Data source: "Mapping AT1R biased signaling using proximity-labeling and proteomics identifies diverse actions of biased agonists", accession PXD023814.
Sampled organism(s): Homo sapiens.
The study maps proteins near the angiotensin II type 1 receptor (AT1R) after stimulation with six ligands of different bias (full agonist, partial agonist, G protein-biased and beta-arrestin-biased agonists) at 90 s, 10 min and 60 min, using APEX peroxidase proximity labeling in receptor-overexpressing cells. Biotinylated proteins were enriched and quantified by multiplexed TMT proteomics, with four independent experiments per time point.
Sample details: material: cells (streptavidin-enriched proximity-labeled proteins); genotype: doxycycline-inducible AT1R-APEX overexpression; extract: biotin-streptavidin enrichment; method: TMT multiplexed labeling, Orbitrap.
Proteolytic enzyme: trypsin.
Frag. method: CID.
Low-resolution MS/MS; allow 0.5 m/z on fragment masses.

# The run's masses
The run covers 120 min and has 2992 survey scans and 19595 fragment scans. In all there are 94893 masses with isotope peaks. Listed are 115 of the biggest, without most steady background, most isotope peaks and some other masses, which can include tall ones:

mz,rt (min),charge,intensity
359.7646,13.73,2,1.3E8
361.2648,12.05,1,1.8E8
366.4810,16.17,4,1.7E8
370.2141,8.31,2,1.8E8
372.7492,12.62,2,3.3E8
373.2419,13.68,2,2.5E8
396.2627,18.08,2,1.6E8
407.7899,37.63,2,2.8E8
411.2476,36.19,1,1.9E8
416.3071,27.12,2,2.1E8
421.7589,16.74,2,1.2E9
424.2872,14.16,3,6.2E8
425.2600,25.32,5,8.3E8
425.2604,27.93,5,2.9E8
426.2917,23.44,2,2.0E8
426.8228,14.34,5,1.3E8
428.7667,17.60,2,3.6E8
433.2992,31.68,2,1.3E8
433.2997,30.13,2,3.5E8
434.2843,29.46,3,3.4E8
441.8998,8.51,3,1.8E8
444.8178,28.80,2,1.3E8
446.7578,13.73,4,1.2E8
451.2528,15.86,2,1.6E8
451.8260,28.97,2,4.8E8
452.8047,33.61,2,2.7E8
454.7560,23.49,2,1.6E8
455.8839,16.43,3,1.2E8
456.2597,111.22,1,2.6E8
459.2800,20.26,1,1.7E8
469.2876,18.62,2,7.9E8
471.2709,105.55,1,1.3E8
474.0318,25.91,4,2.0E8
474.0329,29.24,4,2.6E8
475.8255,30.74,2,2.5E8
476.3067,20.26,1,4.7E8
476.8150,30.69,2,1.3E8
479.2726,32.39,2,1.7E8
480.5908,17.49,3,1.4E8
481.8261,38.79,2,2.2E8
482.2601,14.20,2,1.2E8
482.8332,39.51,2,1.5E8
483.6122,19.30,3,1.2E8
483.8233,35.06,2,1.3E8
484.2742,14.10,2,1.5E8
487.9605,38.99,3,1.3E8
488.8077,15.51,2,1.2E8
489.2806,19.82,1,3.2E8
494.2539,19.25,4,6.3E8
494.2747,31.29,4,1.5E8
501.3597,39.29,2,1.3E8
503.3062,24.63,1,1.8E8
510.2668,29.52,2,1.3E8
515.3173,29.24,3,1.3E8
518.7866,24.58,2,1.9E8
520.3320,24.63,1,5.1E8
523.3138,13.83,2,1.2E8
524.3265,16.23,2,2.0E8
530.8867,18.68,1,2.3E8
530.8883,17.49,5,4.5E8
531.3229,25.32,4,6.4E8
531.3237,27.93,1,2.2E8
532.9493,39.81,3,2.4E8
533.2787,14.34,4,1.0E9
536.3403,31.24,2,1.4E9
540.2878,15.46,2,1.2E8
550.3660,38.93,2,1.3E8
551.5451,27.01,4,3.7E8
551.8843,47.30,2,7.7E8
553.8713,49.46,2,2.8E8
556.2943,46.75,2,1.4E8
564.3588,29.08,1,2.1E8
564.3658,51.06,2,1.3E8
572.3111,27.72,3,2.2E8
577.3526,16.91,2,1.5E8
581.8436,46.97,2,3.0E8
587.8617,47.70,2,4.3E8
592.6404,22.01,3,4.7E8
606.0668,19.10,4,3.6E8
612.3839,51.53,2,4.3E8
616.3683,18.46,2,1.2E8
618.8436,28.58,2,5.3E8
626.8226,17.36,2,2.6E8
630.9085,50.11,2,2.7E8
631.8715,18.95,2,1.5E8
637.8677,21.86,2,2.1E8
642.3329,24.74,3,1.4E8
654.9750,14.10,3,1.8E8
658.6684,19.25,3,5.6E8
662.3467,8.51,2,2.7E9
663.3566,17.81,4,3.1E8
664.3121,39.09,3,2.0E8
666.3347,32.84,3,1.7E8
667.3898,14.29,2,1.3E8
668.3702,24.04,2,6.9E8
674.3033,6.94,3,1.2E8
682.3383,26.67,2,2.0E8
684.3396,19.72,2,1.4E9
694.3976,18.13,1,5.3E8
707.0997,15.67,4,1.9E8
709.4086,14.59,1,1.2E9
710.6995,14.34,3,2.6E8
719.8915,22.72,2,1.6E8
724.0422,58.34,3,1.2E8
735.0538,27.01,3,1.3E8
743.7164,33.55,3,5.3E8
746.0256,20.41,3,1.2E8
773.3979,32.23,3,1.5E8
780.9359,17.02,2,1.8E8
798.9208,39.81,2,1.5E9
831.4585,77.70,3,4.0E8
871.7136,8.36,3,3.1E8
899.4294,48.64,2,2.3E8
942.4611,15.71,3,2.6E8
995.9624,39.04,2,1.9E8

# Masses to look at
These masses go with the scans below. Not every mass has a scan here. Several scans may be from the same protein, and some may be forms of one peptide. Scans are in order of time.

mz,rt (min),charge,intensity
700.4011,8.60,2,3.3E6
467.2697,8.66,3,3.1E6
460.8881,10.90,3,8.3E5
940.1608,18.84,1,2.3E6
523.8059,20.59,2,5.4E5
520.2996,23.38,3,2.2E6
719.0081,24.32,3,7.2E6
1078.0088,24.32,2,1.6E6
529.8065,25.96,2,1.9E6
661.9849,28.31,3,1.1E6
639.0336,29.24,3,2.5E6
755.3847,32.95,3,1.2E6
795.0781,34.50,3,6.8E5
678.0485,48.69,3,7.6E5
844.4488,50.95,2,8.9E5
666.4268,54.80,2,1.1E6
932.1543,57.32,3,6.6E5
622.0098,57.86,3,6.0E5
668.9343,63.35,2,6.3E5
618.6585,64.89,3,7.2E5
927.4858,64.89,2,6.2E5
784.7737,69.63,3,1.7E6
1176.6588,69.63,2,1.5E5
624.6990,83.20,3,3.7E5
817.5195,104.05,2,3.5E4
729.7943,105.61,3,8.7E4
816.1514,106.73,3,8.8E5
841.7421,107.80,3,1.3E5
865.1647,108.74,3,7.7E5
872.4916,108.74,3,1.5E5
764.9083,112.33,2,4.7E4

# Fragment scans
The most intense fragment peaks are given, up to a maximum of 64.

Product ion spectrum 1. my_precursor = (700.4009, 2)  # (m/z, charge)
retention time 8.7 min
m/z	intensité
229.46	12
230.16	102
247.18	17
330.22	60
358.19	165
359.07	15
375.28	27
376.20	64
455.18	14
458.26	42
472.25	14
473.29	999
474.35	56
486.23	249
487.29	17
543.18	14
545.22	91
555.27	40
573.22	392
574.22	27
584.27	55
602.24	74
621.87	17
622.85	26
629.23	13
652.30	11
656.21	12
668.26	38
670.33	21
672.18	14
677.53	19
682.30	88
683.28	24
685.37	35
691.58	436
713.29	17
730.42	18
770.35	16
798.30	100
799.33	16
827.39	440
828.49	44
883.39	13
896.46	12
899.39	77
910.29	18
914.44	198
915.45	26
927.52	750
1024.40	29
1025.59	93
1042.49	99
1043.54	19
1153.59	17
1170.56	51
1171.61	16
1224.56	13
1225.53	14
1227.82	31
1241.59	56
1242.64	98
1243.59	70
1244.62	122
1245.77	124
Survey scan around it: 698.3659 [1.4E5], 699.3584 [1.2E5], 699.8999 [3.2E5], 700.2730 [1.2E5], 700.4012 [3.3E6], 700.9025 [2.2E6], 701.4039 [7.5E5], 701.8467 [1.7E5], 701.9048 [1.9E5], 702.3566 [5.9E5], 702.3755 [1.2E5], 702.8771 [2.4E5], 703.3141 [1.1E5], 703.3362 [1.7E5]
Interpreted peaks:
y2 473.29
b6 927.52
y5 827.39
p-H2O^2+ 691.58
b3 573.22
b2 486.23
y6 914.44
b1 358.19
b5 798.30
y7 1042.49
a3 545.22
a6 899.39
y3 602.24
y1 376.20
a1 330.22
y2 isotope 474.35
y3-H2O 584.27
y5 isotope 828.49
a2 458.26
b3-H2O 555.27
b3 isotope 574.22
y6 isotope 915.45
b4 670.33
y7 isotope 1043.54
b2 isotope 487.29
b5 isotope 799.33
b1 isotope 359.07
ID: [TMT6plex]-QQSPQEPK[TMT6plex]
Match confidence: 99%
From: LIM domain and actin-binding protein 1 (LIMA1, Q9UHB6)

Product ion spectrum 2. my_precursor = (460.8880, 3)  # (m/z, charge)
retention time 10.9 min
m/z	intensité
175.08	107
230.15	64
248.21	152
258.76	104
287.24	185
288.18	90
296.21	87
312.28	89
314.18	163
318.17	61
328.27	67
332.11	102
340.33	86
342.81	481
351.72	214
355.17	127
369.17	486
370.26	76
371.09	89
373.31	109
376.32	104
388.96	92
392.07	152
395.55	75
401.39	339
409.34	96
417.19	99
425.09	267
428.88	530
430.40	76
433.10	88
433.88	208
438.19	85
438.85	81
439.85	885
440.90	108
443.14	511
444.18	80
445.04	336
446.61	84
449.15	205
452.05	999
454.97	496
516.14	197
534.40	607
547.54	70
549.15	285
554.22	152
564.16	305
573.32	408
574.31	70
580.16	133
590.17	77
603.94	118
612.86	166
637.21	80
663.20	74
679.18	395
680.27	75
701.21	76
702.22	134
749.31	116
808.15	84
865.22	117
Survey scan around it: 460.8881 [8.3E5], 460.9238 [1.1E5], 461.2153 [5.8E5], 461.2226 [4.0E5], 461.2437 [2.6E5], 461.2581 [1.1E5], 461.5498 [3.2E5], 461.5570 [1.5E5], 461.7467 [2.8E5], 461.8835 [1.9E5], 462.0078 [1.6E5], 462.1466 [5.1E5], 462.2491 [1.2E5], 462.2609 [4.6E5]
Interpreted peaks:
p-H2O^3+ 454.97
y3 369.17
y5 573.32
b4 679.18
b2 401.39
b3 564.16
y6^2+ 351.72
y4 516.14
b1 or y5^2+ 287.24
y6 702.22
b9^2+ 603.94
b6 865.22
a2 373.31
y1 175.08
y4^2+ 258.76
y7^2+ 409.34
y2 312.28
b6^2+ 433.10
b5 808.15
y3 isotope 370.26
b4 isotope 680.27
y5 isotope 574.31
ID: [TMT6plex]-GNYDEGFGHR
Match confidence: 99%
From: LIM domain and actin-binding protein 1 (LIMA1, Q9UHB6)

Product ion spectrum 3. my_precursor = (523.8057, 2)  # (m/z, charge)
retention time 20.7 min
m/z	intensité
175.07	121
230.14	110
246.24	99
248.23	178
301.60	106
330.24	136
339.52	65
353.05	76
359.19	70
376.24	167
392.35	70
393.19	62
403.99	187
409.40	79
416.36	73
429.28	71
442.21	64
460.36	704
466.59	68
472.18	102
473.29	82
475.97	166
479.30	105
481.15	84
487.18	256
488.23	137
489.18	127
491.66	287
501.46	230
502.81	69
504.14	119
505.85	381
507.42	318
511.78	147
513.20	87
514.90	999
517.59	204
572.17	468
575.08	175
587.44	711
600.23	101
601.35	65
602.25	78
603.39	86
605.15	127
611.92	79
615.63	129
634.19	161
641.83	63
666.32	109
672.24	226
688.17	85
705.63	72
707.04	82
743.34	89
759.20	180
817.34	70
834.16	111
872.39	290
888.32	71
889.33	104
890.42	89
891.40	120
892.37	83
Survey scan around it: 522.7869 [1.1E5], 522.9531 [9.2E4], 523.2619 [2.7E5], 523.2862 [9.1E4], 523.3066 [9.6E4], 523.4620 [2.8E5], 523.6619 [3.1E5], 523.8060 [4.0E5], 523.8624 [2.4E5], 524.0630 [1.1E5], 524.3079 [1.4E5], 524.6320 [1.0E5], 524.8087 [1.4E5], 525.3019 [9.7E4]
Interpreted peaks:
p-H2O^2+ 514.90
b3 587.44
y4 460.36
b6 872.39
b5 759.20
y5 575.08
y1 175.07
b2 472.18
y6 or b4 688.17
y4-H2O 442.21
ID: [TMT6plex]-ELDTAIR
Match confidence: 95%
From: Pleckstrin homology domain-containing family A member 5 (PLEKHA5, Q9HAU0)

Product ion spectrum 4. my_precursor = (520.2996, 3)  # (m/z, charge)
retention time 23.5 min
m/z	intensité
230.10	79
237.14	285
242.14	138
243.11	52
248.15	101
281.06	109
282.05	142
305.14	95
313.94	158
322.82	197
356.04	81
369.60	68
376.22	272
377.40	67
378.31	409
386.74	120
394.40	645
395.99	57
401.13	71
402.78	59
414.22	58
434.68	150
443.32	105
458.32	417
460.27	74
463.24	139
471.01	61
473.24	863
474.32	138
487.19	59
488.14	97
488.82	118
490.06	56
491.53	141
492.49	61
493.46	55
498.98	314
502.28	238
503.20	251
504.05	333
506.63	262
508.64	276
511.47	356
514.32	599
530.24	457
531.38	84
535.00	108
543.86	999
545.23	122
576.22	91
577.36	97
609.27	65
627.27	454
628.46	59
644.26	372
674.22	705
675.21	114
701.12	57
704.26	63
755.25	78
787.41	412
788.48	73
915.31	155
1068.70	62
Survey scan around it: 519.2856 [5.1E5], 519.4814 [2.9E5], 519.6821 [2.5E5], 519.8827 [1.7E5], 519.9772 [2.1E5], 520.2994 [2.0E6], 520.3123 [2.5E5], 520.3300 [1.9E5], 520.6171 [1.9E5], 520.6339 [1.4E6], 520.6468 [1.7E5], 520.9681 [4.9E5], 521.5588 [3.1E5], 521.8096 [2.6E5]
Interpreted peaks:
b8^2+ 543.86
y2 473.24
b4 674.22
b5^2+ 394.40
p-H2O^3+ 514.32
y3 530.24
y4-NH3 627.27
b6^2+ 458.32
b5 787.41
y4 644.26
y2^2+ 237.14
y1 376.22
y4^2+ 322.82
b6 915.31
y2 isotope 474.32
b3 545.23
y5^2+ 386.74
b4 isotope 675.21
y6^2+ 443.32
y3 isotope 531.38
b5 isotope 788.48
y1 isotope 377.40
y4-NH3 isotope 628.46
ID: [TMT6plex]-ESVELQNGPK[TMT6plex]
Match confidence: 99%
From: Choline/ethanolamine transporter FLVCR1 (FLVCR1, Q9Y5Y0)

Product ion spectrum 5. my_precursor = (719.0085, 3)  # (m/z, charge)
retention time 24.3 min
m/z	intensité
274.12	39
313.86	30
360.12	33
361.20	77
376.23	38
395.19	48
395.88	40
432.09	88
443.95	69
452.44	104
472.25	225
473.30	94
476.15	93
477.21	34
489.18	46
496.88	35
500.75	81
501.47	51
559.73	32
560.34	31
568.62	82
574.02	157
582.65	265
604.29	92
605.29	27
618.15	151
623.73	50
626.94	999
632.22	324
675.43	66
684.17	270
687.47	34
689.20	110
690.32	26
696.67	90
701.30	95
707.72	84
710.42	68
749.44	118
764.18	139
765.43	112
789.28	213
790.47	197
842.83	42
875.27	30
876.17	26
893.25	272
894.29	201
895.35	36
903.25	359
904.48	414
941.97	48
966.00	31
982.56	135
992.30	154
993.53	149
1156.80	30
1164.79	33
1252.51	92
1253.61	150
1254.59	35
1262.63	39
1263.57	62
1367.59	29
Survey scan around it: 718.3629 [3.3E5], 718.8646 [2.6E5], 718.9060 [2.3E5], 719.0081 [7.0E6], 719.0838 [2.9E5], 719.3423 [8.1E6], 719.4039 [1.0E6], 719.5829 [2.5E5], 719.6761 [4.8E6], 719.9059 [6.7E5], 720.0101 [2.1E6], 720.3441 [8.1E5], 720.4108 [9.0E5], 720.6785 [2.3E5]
Interpreted peaks:
y10^2+ 626.94
b7 903.25
b10^2+ 632.22
y7 893.25
y11^2+ 684.17
b9^2+ 582.65
b3 472.25
b6 789.28
y8 992.30
y10-NH3^2+ or y10-H2O^2+ 618.15
y6 764.18
b3 isotope 473.30
y4 476.15
y5 604.29
y10 1252.51
b11^2+ 696.67
b8^2+ 500.75
y3 361.20
b10 1262.63
y2 274.12
y8^2+ 496.88
y4 isotope 477.21
y5 isotope 605.29
ID: [TMT6plex]-AGNPGYNPYVEC[Carbamidomethyl]QDSVR
Match confidence: 99%
From: Lipolysis-stimulated lipoprotein receptor (LSR, Q86X29)

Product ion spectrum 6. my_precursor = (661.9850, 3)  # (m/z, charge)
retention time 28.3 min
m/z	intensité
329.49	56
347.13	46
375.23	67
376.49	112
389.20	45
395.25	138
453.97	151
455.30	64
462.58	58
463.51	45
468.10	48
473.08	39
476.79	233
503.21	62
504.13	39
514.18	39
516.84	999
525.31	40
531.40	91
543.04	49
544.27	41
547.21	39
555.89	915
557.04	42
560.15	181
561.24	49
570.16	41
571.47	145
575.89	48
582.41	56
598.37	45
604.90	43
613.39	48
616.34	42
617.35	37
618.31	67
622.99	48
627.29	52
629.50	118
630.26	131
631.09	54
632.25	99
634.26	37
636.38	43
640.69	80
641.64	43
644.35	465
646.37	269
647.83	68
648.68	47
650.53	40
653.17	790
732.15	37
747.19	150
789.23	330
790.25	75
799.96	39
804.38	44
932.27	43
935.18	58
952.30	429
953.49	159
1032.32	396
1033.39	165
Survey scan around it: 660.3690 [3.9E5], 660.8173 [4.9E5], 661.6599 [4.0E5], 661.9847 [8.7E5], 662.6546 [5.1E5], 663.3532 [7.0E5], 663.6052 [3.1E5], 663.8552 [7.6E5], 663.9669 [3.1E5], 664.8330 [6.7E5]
Interpreted peaks:
y10^2+ 516.84
b7 952.30
y10 1032.32
b6 789.23
b7^2+ 476.79
y10 isotope 1033.39
b7 isotope 953.49
b6^2+ 395.25
b6 isotope 790.25
b4 618.31
y9^2+ 468.10
y3 389.20
y11^2+ 598.37
ID: [TMT6plex]-GPAYNGYPGGYPGDVDR
Match confidence: 99%
From: Lipolysis-stimulated lipoprotein receptor (LSR, Q86X29)

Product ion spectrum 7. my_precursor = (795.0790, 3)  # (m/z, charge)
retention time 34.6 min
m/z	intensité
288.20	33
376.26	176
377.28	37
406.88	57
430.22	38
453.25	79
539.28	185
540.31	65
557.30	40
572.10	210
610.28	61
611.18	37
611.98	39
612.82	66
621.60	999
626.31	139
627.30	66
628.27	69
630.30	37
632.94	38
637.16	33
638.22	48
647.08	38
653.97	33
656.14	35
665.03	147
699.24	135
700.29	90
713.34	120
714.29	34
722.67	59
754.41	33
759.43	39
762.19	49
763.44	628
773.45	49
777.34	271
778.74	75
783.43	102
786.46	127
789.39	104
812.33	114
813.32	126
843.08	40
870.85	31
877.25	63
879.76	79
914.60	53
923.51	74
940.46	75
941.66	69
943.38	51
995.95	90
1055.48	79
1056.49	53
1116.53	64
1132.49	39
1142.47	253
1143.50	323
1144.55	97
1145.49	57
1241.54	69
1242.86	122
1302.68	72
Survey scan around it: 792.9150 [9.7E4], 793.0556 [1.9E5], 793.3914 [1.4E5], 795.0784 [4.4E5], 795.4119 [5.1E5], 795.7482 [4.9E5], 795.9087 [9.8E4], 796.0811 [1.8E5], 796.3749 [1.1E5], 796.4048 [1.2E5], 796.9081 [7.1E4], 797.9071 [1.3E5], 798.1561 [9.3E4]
Interpreted peaks:
y8^2+ 621.60
y11-H2O^2+ 777.34
b9 1142.47
b9^2+ 572.10
y2 539.28
y1 376.26
y9^2+ 665.03
y3 626.31
b5 699.24
y11^2+ 786.46
y10-H2O^2+ 713.34
b6 812.33
y4 789.39
y7 1144.55
b16-H2O^2+ or b16-NH3^2+ 995.95
b8 1055.48
b7 940.46
y8 1241.54
b4 628.27
y3 isotope 627.30
b4-H2O 610.28
y7 isotope 1145.49
b8 isotope 1056.49
b3 557.30
y12^2+ 843.08
y1 isotope 377.28
ID: [TMT6plex]-QAQAALQDSPPEEYSYK[TMT6plex]
Match confidence: 99%
From: Choline/ethanolamine transporter FLVCR1 (FLVCR1, Q9Y5Y0)

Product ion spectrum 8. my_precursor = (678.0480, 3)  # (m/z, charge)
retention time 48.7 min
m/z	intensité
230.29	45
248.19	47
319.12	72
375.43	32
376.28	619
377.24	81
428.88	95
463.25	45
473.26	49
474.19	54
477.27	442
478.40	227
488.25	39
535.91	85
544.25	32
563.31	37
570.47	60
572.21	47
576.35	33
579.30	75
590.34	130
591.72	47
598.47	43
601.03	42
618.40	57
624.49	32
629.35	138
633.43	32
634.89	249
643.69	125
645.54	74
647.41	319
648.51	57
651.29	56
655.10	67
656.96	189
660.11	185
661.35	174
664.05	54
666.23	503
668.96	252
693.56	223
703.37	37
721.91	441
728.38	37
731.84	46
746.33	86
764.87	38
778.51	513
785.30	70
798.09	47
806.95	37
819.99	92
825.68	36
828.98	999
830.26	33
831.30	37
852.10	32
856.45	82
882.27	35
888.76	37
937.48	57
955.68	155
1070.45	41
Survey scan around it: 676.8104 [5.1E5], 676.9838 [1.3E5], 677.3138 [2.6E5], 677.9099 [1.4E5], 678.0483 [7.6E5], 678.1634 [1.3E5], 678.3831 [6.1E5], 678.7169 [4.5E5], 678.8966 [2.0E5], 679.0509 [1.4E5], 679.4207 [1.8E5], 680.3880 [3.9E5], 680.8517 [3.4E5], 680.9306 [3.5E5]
Interpreted peaks:
b14^2+ 828.98
y1 376.28
b13^2+ 778.51
y2 477.27
b12^2+ 721.91
y4 647.41
b10-H2O^2+ 634.89
b11^2+ 693.56
y4-H2O or a4 629.35
y3 590.34
b10^2+ 643.69
b6^2+ 428.88
b14-H2O^2+ 819.99
y5 746.33
b8^2+ 535.91
b6 856.45
y1 isotope 377.24
b9^2+ 579.30
y4 isotope 648.51
b7-H2O 937.48
b8 1070.45
b3 544.25
y10^2+ 624.49
ID: [TMT6plex]-EANIQAVDSEVGLTK[TMT6plex]
Match confidence: 99%
From: STE20-like serine/threonine-protein kinase (SLK, Q9H2G2)

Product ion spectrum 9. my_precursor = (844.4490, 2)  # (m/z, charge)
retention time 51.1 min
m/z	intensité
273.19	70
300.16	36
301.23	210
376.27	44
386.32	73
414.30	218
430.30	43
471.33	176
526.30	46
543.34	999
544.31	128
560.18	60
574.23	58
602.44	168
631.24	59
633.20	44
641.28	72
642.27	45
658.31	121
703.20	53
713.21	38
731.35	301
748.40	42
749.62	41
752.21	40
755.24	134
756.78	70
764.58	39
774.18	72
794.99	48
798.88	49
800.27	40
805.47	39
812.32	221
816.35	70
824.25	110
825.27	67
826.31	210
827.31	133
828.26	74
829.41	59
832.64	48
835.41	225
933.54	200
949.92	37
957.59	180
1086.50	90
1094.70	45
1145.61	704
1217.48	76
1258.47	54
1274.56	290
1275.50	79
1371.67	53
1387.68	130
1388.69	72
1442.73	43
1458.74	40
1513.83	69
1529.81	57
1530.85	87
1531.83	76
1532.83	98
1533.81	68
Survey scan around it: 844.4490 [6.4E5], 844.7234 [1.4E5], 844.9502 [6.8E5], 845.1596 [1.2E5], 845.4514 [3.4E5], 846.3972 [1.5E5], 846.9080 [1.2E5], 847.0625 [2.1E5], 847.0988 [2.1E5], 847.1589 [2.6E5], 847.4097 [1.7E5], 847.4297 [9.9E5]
Interpreted peaks:
y5 543.34
b9 1145.61
b5 731.35
y12 1274.56
p-H2O^2+ 835.41
b2 414.30
b1 301.23
b7 933.54
y9 957.59
b3 471.33
b4 602.44
y7 755.24
y13 1387.68
y5 isotope 544.31
y6 658.31
y10 1086.50
y12 isotope 1275.50
y11 1217.48
a2 386.32
y6-NH3 641.28
y13 isotope 1388.69
a1 273.19
b13 1513.83
b10 1258.47
b11 1371.67
y5-NH3 526.30
y4 430.30
b12 1442.73
y3-NH3 300.16
ID: [TMT6plex]-AIGMEDSPDLLAAR
Match confidence: 99%
From: Asparagine synthetase [glutamine-hydrolyzing] (ASNS, P08243)

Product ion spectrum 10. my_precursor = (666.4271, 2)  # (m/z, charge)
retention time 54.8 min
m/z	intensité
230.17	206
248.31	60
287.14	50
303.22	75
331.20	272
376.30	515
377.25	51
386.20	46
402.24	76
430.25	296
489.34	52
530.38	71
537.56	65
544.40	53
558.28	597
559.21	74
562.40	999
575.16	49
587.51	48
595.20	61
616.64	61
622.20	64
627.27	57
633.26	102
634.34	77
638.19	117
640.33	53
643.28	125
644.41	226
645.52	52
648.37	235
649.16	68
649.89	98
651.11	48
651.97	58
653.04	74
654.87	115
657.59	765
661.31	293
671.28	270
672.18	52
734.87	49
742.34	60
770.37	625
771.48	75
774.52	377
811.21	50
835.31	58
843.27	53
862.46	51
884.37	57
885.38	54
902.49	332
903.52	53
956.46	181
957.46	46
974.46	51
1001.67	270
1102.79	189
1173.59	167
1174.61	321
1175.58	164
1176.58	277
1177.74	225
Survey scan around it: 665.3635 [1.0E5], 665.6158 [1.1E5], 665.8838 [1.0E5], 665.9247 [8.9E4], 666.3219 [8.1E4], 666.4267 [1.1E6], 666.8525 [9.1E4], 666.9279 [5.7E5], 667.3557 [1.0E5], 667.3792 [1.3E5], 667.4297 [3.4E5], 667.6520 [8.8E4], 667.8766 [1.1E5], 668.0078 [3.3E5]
Interpreted peaks:
y2 562.40
p-H2O^2+ 657.59
b5 770.37
b3 558.28
y1 376.30
y4 774.52
y5 902.49
b2 430.25
y3 661.31
b1 331.20
b4 671.28
y6 1001.67
y3-NH3 644.41
b6 956.46
y3-H2O 643.28
a2 402.24
a1 303.22
b5 isotope 771.48
b3 isotope 559.21
a3 530.38
y5 isotope 903.52
y2-H2O 544.40
y3-NH3 isotope 645.52
b4 isotope 672.18
y1 isotope 377.25
b6 isotope 957.46
ID: [TMT6plex]-TVQLVWK[TMT6plex]
Match confidence: 99%
From: Interleukin-6 receptor subunit beta (IL6ST, P40189)

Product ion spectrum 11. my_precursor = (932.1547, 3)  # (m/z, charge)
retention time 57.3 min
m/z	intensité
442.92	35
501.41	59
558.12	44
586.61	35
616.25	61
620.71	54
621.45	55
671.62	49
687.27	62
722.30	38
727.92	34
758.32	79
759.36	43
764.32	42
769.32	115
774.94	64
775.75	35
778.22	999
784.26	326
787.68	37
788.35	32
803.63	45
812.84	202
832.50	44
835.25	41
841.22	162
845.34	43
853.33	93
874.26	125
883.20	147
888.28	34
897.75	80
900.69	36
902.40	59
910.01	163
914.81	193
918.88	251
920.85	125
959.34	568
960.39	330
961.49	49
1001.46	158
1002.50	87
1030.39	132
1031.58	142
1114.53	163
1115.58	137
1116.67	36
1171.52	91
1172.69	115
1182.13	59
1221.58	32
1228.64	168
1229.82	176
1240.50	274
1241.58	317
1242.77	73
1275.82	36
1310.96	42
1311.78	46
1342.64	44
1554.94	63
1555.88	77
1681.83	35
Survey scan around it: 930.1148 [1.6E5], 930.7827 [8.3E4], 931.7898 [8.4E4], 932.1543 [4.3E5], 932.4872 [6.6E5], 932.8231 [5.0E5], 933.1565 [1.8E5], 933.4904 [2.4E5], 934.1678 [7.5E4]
Interpreted peaks:
b15^2+ 778.22
y8 959.34
y8 isotope 960.39
y14^2+ 784.26
y11 1240.50
b18^2+ 918.88
y15^2+ 812.84
b12 1228.64
b10 1114.53
y16^2+ 841.22
b9 1001.46
b17^2+ 883.20
b20^2+ 1031.58
b10 isotope 1115.58
y9 1030.39
b15-H2O^2+ or b15-NH3^2+ 769.32
b11 1171.52
b9 isotope 1002.50
y17^2+ 897.75
b6 758.32
y14-H2O^2+ 774.94
b5 687.27
b4 616.25
y24^2+ 1182.13
b8 902.40
y11^2+ 620.71
b7 845.34
b6 isotope 759.36
ID: [TMT6plex]-DSLAAASGVLGGPQTPLAPEEETQAR
Match confidence: 99%
From: Choline/ethanolamine transporter FLVCR1 (FLVCR1, Q9Y5Y0)

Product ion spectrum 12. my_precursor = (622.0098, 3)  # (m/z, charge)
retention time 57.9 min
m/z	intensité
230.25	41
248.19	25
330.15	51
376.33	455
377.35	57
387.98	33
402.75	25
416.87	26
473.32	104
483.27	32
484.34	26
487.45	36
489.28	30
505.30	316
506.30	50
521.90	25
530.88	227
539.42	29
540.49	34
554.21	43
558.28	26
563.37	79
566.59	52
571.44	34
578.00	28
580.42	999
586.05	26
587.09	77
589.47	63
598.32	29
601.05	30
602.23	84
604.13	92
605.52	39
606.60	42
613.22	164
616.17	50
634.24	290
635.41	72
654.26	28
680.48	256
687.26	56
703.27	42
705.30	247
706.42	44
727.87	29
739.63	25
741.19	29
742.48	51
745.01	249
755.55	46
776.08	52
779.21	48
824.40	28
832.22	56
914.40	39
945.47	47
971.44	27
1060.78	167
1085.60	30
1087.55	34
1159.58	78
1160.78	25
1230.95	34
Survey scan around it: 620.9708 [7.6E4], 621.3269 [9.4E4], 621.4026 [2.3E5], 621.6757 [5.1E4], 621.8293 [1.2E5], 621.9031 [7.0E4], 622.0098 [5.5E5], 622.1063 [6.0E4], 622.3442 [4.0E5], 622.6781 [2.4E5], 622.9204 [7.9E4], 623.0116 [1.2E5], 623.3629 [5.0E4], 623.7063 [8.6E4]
Interpreted peaks:
b8^2+ 580.42
y1 376.33
y2 505.30
y3 634.24
b10^2+ 680.48
b11^2+ 745.01
y4 705.30
b7^2+ 530.88
b7 1060.78
b6^2+ 473.32
b3 602.23
b8 1159.58
y3 isotope 635.41
y1 isotope 377.35
y2 isotope 506.30
b6 945.47
y4 isotope 706.42
b4 703.27
b2 489.28
b8 isotope 1160.78
ID: [TMT6plex]-C[Carbamidomethyl]VLTELDVAEEK[TMT6plex]
Match confidence: 99%
From: Y+L amino acid transporter 2 (SLC7A6, Q92536)

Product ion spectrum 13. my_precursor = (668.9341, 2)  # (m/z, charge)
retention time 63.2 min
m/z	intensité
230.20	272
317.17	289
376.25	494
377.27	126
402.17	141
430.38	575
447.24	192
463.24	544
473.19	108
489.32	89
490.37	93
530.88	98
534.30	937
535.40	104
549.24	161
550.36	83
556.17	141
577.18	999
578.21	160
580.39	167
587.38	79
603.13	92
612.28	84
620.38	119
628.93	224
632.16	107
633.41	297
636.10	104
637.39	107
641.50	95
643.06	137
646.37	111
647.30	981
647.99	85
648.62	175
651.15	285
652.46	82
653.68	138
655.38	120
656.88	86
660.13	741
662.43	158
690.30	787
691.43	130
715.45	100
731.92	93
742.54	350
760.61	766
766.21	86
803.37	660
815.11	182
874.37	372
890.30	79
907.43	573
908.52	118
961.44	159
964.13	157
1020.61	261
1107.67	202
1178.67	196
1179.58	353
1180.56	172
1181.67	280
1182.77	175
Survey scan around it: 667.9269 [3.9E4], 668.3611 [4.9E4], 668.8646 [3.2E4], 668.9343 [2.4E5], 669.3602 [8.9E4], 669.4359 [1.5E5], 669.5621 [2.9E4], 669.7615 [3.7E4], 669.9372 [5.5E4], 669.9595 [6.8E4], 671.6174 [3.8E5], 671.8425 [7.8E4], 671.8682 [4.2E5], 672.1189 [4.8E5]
Interpreted peaks:
b3 577.18
y4 647.30
y3 534.30
b4 690.30
y5 760.61
p-H2O^2+ 660.13
b5 803.37
b2 430.38
y6 907.43
y2 463.24
y1 376.25
b6 874.37
b1 317.17
y7 1020.61
a3 549.24
b3 isotope 578.21
b7 961.44
a2 402.17
b4 isotope 691.43
y1 isotope 377.27
y6 isotope 908.52
y3 isotope 535.40
y6-NH3 890.30
ID: [TMT6plex]-SLFIIASK[TMT6plex]
Match confidence: 99%
From: Glucose-6-phosphate isomerase (GPI, P06744)

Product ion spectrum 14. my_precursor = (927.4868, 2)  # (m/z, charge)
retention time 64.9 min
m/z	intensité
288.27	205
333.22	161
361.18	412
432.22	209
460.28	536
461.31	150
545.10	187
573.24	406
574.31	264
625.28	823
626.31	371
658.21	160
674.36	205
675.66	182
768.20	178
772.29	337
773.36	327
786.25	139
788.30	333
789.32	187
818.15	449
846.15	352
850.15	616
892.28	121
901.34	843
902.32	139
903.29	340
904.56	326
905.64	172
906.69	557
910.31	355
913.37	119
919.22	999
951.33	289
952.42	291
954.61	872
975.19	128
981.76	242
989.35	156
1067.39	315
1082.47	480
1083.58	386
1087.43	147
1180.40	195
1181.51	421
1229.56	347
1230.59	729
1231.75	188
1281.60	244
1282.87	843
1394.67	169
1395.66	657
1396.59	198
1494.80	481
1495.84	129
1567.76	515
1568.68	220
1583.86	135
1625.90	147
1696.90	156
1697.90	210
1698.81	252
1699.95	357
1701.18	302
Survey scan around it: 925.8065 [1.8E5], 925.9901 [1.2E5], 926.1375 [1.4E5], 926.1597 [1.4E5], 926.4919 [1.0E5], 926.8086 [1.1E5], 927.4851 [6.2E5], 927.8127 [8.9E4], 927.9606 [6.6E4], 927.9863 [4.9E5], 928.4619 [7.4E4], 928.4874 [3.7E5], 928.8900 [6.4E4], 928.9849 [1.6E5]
Interpreted peaks:
p-NH3^2+ 919.22
y5 625.28
b2 460.28
b7 1082.47
b1 361.18
b3 573.24
b7 isotope 1083.58
y5 isotope 626.31
b8 1229.56
y7 903.29
y6 772.29
b5 788.30
b6 951.33
y10 1281.60
a2 432.22
b4 674.36
y9 1180.40
b5 isotope 789.32
y11 1394.67
a1 333.22
b2 isotope 461.31
ID: [TMT6plex]-MVLTNYMFPQQPR
Match confidence: 99%
From: Erbin (ERBIN, Q96RT1)

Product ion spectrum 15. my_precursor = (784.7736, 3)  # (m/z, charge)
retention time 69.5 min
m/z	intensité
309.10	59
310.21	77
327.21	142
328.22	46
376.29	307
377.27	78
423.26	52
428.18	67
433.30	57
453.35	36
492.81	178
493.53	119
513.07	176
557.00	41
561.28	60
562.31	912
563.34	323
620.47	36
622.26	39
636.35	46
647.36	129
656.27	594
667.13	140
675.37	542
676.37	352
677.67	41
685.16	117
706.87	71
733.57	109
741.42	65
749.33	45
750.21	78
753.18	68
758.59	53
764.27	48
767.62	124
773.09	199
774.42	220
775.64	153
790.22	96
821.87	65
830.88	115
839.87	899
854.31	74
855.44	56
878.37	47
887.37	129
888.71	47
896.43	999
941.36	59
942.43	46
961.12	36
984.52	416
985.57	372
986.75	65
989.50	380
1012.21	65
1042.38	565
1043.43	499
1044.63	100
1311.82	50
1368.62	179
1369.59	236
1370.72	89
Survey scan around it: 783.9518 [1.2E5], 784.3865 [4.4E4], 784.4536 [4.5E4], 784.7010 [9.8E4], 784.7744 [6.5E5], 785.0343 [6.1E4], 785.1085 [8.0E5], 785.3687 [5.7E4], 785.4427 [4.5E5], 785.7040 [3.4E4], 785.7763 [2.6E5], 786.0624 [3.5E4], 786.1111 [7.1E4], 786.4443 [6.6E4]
Interpreted peaks:
b14^2+ 896.43
y2 562.31
b13^2+ 839.87
y9^2+ 656.27
b7 1042.38
y3 675.37
y6 984.52
b15^2+ 989.50
y2 isotope 563.34
y1 376.29
y4 774.42
b10 1368.62
y6^2+ 492.81
y9-NH3^2+ or y9-H2O^2+ 647.36
y5 or b14-H2O^2+ 887.37
b10^2+ 685.16
b13-H2O^2+ or b13-NH3^2+ 830.88
b11^2+ 733.57
b12^2+ 790.22
y1 isotope 377.27
b5 854.31
y10^2+ 706.87
b4 753.18
b8-H2O^2+ 561.28
b6 941.36
y7^2+ 557.00
b3 622.26
ID: [TMT6plex]-TYQMTSTPTQPIVIWK[TMT6plex]
Match confidence: 99%
From: Lipolysis-stimulated lipoprotein receptor (LSR, Q86X29)

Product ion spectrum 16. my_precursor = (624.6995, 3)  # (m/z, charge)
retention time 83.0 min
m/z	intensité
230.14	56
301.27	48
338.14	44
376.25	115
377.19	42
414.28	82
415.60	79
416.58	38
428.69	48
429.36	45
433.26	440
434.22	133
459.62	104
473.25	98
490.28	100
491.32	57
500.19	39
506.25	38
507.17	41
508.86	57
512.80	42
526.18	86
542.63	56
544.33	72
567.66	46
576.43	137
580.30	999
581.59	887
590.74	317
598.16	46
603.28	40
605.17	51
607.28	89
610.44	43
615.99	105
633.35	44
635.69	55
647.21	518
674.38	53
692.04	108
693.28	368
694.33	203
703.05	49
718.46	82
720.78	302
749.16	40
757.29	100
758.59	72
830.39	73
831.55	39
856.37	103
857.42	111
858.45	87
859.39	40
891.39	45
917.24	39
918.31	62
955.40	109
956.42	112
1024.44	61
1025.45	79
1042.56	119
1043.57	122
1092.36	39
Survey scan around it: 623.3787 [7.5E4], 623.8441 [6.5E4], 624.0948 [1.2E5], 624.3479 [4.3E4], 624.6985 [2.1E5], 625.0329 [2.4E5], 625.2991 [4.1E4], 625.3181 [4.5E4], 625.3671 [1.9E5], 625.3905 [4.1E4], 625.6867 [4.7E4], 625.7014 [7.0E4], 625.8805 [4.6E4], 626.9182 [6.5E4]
Interpreted peaks:
y3 580.30
b10^2+ 647.21
y2 433.26
y4 693.28
b9^2+ 590.74
b11^2+ 720.78
y4 isotope 694.33
y2 isotope 434.22
b8 1042.56
y1 376.25
b7 955.40
y6^2+ 459.62
b6 856.37
b5 757.29
b2 414.28
y5 830.39
y7^2+ 508.86
b6^2+ 428.69
b1 301.27
b8-H2O^2+ 512.80
y5 isotope 831.55
ID: [TMT6plex]-ALPDMVVSHLFGK[TMT6plex]
Match confidence: 99%
From: Protein NDRG1 (NDRG1, Q92597)

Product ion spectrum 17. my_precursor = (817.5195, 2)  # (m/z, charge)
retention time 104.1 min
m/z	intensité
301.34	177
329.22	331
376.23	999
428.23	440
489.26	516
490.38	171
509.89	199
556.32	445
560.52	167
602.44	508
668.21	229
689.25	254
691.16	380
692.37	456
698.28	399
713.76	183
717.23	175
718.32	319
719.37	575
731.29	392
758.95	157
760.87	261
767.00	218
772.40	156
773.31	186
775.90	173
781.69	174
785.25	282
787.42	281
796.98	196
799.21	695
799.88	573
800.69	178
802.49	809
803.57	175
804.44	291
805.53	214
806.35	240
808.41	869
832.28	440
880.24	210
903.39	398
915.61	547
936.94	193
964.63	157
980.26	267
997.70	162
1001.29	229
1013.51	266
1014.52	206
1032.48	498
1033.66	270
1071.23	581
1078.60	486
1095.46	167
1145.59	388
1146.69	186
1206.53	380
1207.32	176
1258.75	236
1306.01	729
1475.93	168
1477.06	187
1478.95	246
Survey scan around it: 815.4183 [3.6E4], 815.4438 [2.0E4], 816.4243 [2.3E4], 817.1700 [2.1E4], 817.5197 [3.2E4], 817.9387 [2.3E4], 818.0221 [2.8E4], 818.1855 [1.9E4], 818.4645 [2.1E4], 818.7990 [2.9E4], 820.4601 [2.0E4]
Interpreted peaks:
y1 376.23
p-H2O^2+ 808.41
y5 802.49
b4 719.37
y6 915.61
y2 489.26
y3 602.44
b7 1032.48
y7 1078.60
b3 556.32
b2 428.23
b6 903.39
y4 731.29
b8 1145.59
y8 1206.53
b1 329.22
a5 804.44
b7 isotope 1033.66
b9 1258.75
b8 isotope 1146.69
y5 isotope 803.57
y2 isotope 490.38
ID: [TMT6plex]-VVQYLAELLK[TMT6plex]
Match confidence: 99%
From: Guanine nucleotide exchange protein SMCR8 (SMCR8, Q8TEV9)

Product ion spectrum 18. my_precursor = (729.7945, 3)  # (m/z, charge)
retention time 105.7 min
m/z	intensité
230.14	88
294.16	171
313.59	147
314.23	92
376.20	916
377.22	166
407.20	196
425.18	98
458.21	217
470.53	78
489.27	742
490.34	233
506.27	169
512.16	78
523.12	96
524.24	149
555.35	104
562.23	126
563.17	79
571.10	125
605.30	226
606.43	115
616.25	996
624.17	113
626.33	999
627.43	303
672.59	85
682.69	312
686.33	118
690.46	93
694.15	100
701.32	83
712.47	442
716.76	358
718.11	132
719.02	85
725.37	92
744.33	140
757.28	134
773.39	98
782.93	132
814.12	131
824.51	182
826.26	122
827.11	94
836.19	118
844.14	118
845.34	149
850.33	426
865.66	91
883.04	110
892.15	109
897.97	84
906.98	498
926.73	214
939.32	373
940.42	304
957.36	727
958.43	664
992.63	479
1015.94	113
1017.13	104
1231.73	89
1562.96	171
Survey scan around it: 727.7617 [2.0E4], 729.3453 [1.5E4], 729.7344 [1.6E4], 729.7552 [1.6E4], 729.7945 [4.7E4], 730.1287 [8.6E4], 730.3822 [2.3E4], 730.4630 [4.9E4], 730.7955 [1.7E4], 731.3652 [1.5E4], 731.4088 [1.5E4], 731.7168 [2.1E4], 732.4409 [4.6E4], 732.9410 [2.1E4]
Interpreted peaks:
y3 626.33
y1 376.20
y2 489.27
b6 957.36
b14^2+ 906.98
b13^2+ 850.33
b10^2+ 682.69
y3 isotope 627.43
y2 isotope 490.34
b2 458.21
y5 824.51
y1 isotope 377.22
y3^2+ 313.59
b4 757.28
y4 725.37
y13^2+ 865.66
y10^2+ 672.59
ID: [TMT6plex]-LDLWSLPPVLVVHLK[TMT6plex]
Match confidence: 99%
From: Ubiquitin carboxyl-terminal hydrolase 15 (USP15, Q9Y4E8)

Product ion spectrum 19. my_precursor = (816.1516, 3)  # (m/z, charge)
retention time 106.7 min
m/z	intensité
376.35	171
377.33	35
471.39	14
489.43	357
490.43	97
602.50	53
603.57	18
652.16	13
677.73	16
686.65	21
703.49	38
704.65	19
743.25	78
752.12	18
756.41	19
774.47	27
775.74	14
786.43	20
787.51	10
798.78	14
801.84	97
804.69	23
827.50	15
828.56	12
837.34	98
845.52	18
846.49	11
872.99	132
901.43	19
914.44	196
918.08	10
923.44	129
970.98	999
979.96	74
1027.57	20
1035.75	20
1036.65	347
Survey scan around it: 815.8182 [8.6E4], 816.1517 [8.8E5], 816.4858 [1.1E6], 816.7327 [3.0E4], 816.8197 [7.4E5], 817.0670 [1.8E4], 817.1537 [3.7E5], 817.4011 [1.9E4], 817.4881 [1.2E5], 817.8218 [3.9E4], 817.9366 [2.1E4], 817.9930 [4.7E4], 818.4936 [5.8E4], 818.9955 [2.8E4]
Interpreted peaks:
b18-H2O^2+ 970.98
y2 489.43
b17-H2O^2+ or b17-NH3^2+ 914.44
y1 376.35
b17^2+ 923.44
b15^2+ 837.34
b14^2+ 801.84
y2 isotope 490.43
b18^2+ 979.96
y3 602.50
y4 703.49
y1 isotope 377.33
y5 774.47
b5 786.43
y4 isotope 704.65
y3 isotope 603.57
b5 isotope 787.51
ID: [TMT6plex]-IGC[Carbamidomethyl]LLSGGLDSSLVAATLLK[TMT6plex]
Match confidence: 90%
From: Asparagine synthetase [glutamine-hydrolyzing] (ASNS, P08243)

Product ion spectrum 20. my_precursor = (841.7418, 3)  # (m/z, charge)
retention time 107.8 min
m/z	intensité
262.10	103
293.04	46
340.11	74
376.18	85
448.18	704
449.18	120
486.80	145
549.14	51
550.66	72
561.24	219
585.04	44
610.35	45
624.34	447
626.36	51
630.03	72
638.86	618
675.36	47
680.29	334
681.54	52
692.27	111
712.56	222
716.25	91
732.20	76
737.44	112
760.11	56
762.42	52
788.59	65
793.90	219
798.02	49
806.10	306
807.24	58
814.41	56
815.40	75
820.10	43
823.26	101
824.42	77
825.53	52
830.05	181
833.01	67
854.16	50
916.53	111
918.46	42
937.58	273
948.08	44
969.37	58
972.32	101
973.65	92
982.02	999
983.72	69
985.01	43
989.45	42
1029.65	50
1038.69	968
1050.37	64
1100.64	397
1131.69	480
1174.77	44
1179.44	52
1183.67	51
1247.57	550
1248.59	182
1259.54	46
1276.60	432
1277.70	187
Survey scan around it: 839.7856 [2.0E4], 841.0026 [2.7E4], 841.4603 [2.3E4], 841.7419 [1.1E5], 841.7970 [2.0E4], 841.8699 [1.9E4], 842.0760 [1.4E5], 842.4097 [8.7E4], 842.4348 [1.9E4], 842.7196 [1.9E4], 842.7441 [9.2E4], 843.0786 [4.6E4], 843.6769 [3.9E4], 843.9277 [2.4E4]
Interpreted peaks:
b14^2+ 982.02
b15^2+ 1038.69
y3 448.18
y10^2+ 638.86
b8 1247.57
b16^2+ 1131.69
b8^2+ 624.34
y10 1276.60
b7 1100.64
b4 680.29
y7 937.58
y11^2+ 712.56
y4 561.24
b11^2+ 793.90
y10 isotope 1277.70
b8 isotope 1248.59
b6^2+ 486.80
y3 isotope 449.18
b10^2+ 737.44
y5 692.27
b13^2+ 916.53
y2 262.10
b6 972.32
a5 815.40
y8 1050.37
y9 1179.44
b3 549.14
y5-NH3 675.36
y10-NH3 1259.54
ID: [TMT6plex]-ATFMYEQFPELMNMLWSR
Match confidence: 99%
From: Clathrin interactor 1 (CLINT1, Q14677)

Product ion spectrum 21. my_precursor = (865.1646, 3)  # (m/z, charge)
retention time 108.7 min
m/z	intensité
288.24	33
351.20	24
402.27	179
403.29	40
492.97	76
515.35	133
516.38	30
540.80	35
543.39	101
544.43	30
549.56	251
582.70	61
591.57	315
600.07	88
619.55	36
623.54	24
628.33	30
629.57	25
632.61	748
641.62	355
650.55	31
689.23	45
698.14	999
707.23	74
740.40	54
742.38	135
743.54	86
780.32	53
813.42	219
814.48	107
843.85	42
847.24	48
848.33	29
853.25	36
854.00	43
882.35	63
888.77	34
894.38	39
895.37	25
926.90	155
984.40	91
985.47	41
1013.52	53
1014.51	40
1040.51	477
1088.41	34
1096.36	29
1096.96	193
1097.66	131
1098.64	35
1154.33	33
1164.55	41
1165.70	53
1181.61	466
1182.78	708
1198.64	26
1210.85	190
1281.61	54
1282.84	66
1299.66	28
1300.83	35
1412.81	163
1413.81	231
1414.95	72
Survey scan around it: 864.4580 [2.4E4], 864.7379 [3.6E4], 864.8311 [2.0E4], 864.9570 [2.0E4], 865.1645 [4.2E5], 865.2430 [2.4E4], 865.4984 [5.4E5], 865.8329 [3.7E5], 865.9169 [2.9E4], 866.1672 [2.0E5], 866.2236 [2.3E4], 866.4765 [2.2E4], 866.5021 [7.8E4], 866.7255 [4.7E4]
Interpreted peaks:
b11-H2O^2+ or y13^2+ 698.14
b18^2+ 1040.51
y11 1181.61
y11^2+ 591.57
b8^2+ 549.56
y7 813.42
b19^2+ 1096.96
y3 402.27
b11 1412.81
b16^2+ 926.90
y6 742.38
y4 515.35
b8 1097.66
y7 isotope 814.48
b3 543.39
b7 984.40
b9^2+ 600.07
b10-H2O 1281.61
y9 1013.52
b7 isotope 985.47
y9 isotope 1014.51
y3 isotope 403.29
b8 isotope 1098.64
y2 288.24
y5 628.33
b3 isotope 544.43
y4 isotope 516.38
b10 1299.66
b9 1198.64
ID: [TMT6plex]-LSLPDNDLTTLPASIANLINLR
Match confidence: 99%
From: Erbin (ERBIN, Q96RT1)

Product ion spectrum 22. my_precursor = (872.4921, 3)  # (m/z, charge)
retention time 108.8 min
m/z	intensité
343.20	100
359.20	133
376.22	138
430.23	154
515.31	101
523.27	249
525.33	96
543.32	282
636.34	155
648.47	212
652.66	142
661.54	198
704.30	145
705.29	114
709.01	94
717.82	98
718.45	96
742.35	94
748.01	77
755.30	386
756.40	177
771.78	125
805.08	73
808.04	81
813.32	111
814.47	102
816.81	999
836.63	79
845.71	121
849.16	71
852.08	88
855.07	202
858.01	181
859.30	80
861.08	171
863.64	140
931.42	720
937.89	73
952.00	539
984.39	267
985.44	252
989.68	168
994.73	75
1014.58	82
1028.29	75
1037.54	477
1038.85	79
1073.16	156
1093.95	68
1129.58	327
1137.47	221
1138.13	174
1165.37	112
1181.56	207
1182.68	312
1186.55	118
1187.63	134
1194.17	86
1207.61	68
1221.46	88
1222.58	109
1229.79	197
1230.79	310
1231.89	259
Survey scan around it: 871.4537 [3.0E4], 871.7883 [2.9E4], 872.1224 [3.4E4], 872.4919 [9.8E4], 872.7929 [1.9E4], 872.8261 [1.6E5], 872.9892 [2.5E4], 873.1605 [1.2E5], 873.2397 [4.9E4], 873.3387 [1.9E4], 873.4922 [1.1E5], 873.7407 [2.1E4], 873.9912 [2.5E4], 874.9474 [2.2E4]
Interpreted peaks: -
ID: no peptide assigned

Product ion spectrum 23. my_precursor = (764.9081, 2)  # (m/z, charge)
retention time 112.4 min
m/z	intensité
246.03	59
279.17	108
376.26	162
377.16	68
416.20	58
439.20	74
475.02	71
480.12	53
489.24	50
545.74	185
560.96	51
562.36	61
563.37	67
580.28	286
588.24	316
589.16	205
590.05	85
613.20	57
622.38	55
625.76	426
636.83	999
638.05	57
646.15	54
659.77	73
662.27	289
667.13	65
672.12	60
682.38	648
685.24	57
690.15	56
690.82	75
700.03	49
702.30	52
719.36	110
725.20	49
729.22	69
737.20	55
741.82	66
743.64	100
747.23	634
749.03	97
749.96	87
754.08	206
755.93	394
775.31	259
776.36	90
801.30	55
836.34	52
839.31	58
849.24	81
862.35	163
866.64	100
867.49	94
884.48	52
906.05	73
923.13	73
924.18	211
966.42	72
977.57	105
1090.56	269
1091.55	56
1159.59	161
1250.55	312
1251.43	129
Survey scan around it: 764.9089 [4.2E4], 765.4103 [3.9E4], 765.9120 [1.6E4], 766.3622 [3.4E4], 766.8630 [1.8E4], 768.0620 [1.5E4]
Interpreted peaks:
p-H2O^2+ 755.93
b8 1250.55
b3 662.27
b7 1090.56
b4 775.31
y6 754.08
b5 862.35
b8 isotope 1251.43
y2 279.17
b6 977.57
b4 isotope 776.36
y7-H2O 849.24
y3 439.20
y8 966.42
b2 563.37
y5 667.13
b1 416.20
b7 isotope 1091.55
ID: [TMT6plex]-WFVLSDLC[Carbamidomethyl]LF
Match confidence: 99%
From: Pleckstrin homology domain-containing family A member 5 (PLEKHA5, Q9HAU0)

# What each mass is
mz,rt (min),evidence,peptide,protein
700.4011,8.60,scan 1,[TMT6plex]-QQSPQEPK[TMT6plex],LIMA1
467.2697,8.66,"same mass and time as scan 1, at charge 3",[TMT6plex]-QQSPQEPK[TMT6plex],LIMA1
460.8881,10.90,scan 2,[TMT6plex]-GNYDEGFGHR,LIMA1
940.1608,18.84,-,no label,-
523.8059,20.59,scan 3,[TMT6plex]-ELDTAIR,PLEKHA5
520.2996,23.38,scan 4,[TMT6plex]-ESVELQNGPK[TMT6plex],FLVCR1
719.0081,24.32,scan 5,[TMT6plex]-AGNPGYNPYVEC[Carbamidomethyl]QDSVR,LSR
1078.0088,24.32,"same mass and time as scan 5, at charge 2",[TMT6plex]-AGNPGYNPYVEC[Carbamidomethyl]QDSVR,LSR
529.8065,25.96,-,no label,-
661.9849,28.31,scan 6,[TMT6plex]-GPAYNGYPGGYPGDVDR,LSR
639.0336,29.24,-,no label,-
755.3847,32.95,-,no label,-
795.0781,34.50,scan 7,[TMT6plex]-QAQAALQDSPPEEYSYK[TMT6plex],FLVCR1
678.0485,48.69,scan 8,[TMT6plex]-EANIQAVDSEVGLTK[TMT6plex],SLK
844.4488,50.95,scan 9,[TMT6plex]-AIGMEDSPDLLAAR,ASNS
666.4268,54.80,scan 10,[TMT6plex]-TVQLVWK[TMT6plex],IL6ST
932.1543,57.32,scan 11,[TMT6plex]-DSLAAASGVLGGPQTPLAPEEETQAR,FLVCR1
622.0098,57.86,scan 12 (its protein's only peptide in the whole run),[TMT6plex]-C[Carbamidomethyl]VLTELDVAEEK[TMT6plex],SLC7A6 (rests on one peptide)
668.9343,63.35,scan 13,[TMT6plex]-SLFIIASK[TMT6plex],GPI
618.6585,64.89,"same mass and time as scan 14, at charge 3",[TMT6plex]-MVLTNYMFPQQPR,ERBIN
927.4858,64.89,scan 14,[TMT6plex]-MVLTNYMFPQQPR,ERBIN
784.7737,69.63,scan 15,[TMT6plex]-TYQMTSTPTQPIVIWK[TMT6plex],LSR
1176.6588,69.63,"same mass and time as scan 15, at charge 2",[TMT6plex]-TYQMTSTPTQPIVIWK[TMT6plex],LSR
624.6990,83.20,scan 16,[TMT6plex]-ALPDMVVSHLFGK[TMT6plex],NDRG1
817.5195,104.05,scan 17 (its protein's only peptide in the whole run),[TMT6plex]-VVQYLAELLK[TMT6plex],SMCR8 (rests on one peptide)
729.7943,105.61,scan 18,[TMT6plex]-LDLWSLPPVLVVHLK[TMT6plex],USP15
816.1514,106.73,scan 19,[TMT6plex]-IGC[Carbamidomethyl]LLSGGLDSSLVAATLLK[TMT6plex],ASNS
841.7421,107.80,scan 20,[TMT6plex]-ATFMYEQFPELMNMLWSR,CLINT1
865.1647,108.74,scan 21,[TMT6plex]-LSLPDNDLTTLPASIANLINLR,ERBIN
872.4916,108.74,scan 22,no label,-
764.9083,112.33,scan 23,[TMT6plex]-WFVLSDLC[Carbamidomethyl]LF,PLEKHA5

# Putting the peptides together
- Scans 1 and 2: 2 peptides of LIM domain and actin-binding protein 1 (LIMA1, Q9UHB6). These scans cover residues 450-459 and 696-703 of its 759 residues.
- Scans 3 and 23: 2 peptides of Pleckstrin homology domain-containing family A member 5 (PLEKHA5, Q9HAU0). These scans cover residues 191-200 and 958-964 of its 1116 residues.
- Scans 4, 7 and 11: 3 peptides of Choline/ethanolamine transporter FLVCR1 (FLVCR1, Q9Y5Y0). These scans cover residues 34-43, 55-80 and 306-322 of its 555 residues.
- Scans 5, 6 and 15: 3 peptides of Lipolysis-stimulated lipoprotein receptor (LSR, Q86X29). These scans cover residues 112-127, 155-171 and 346-362 of its 649 residues.
- Scans 9 and 19: 2 peptides of Asparagine synthetase [glutamine-hydrolyzing] (ASNS, P08243). These scans cover residues 253-272 and 287-300 of its 561 residues.
- Scans 14 and 21: 2 peptides of Erbin (ERBIN, Q96RT1). These scans cover residues 74-95 and 420-432 of its 1412 residues.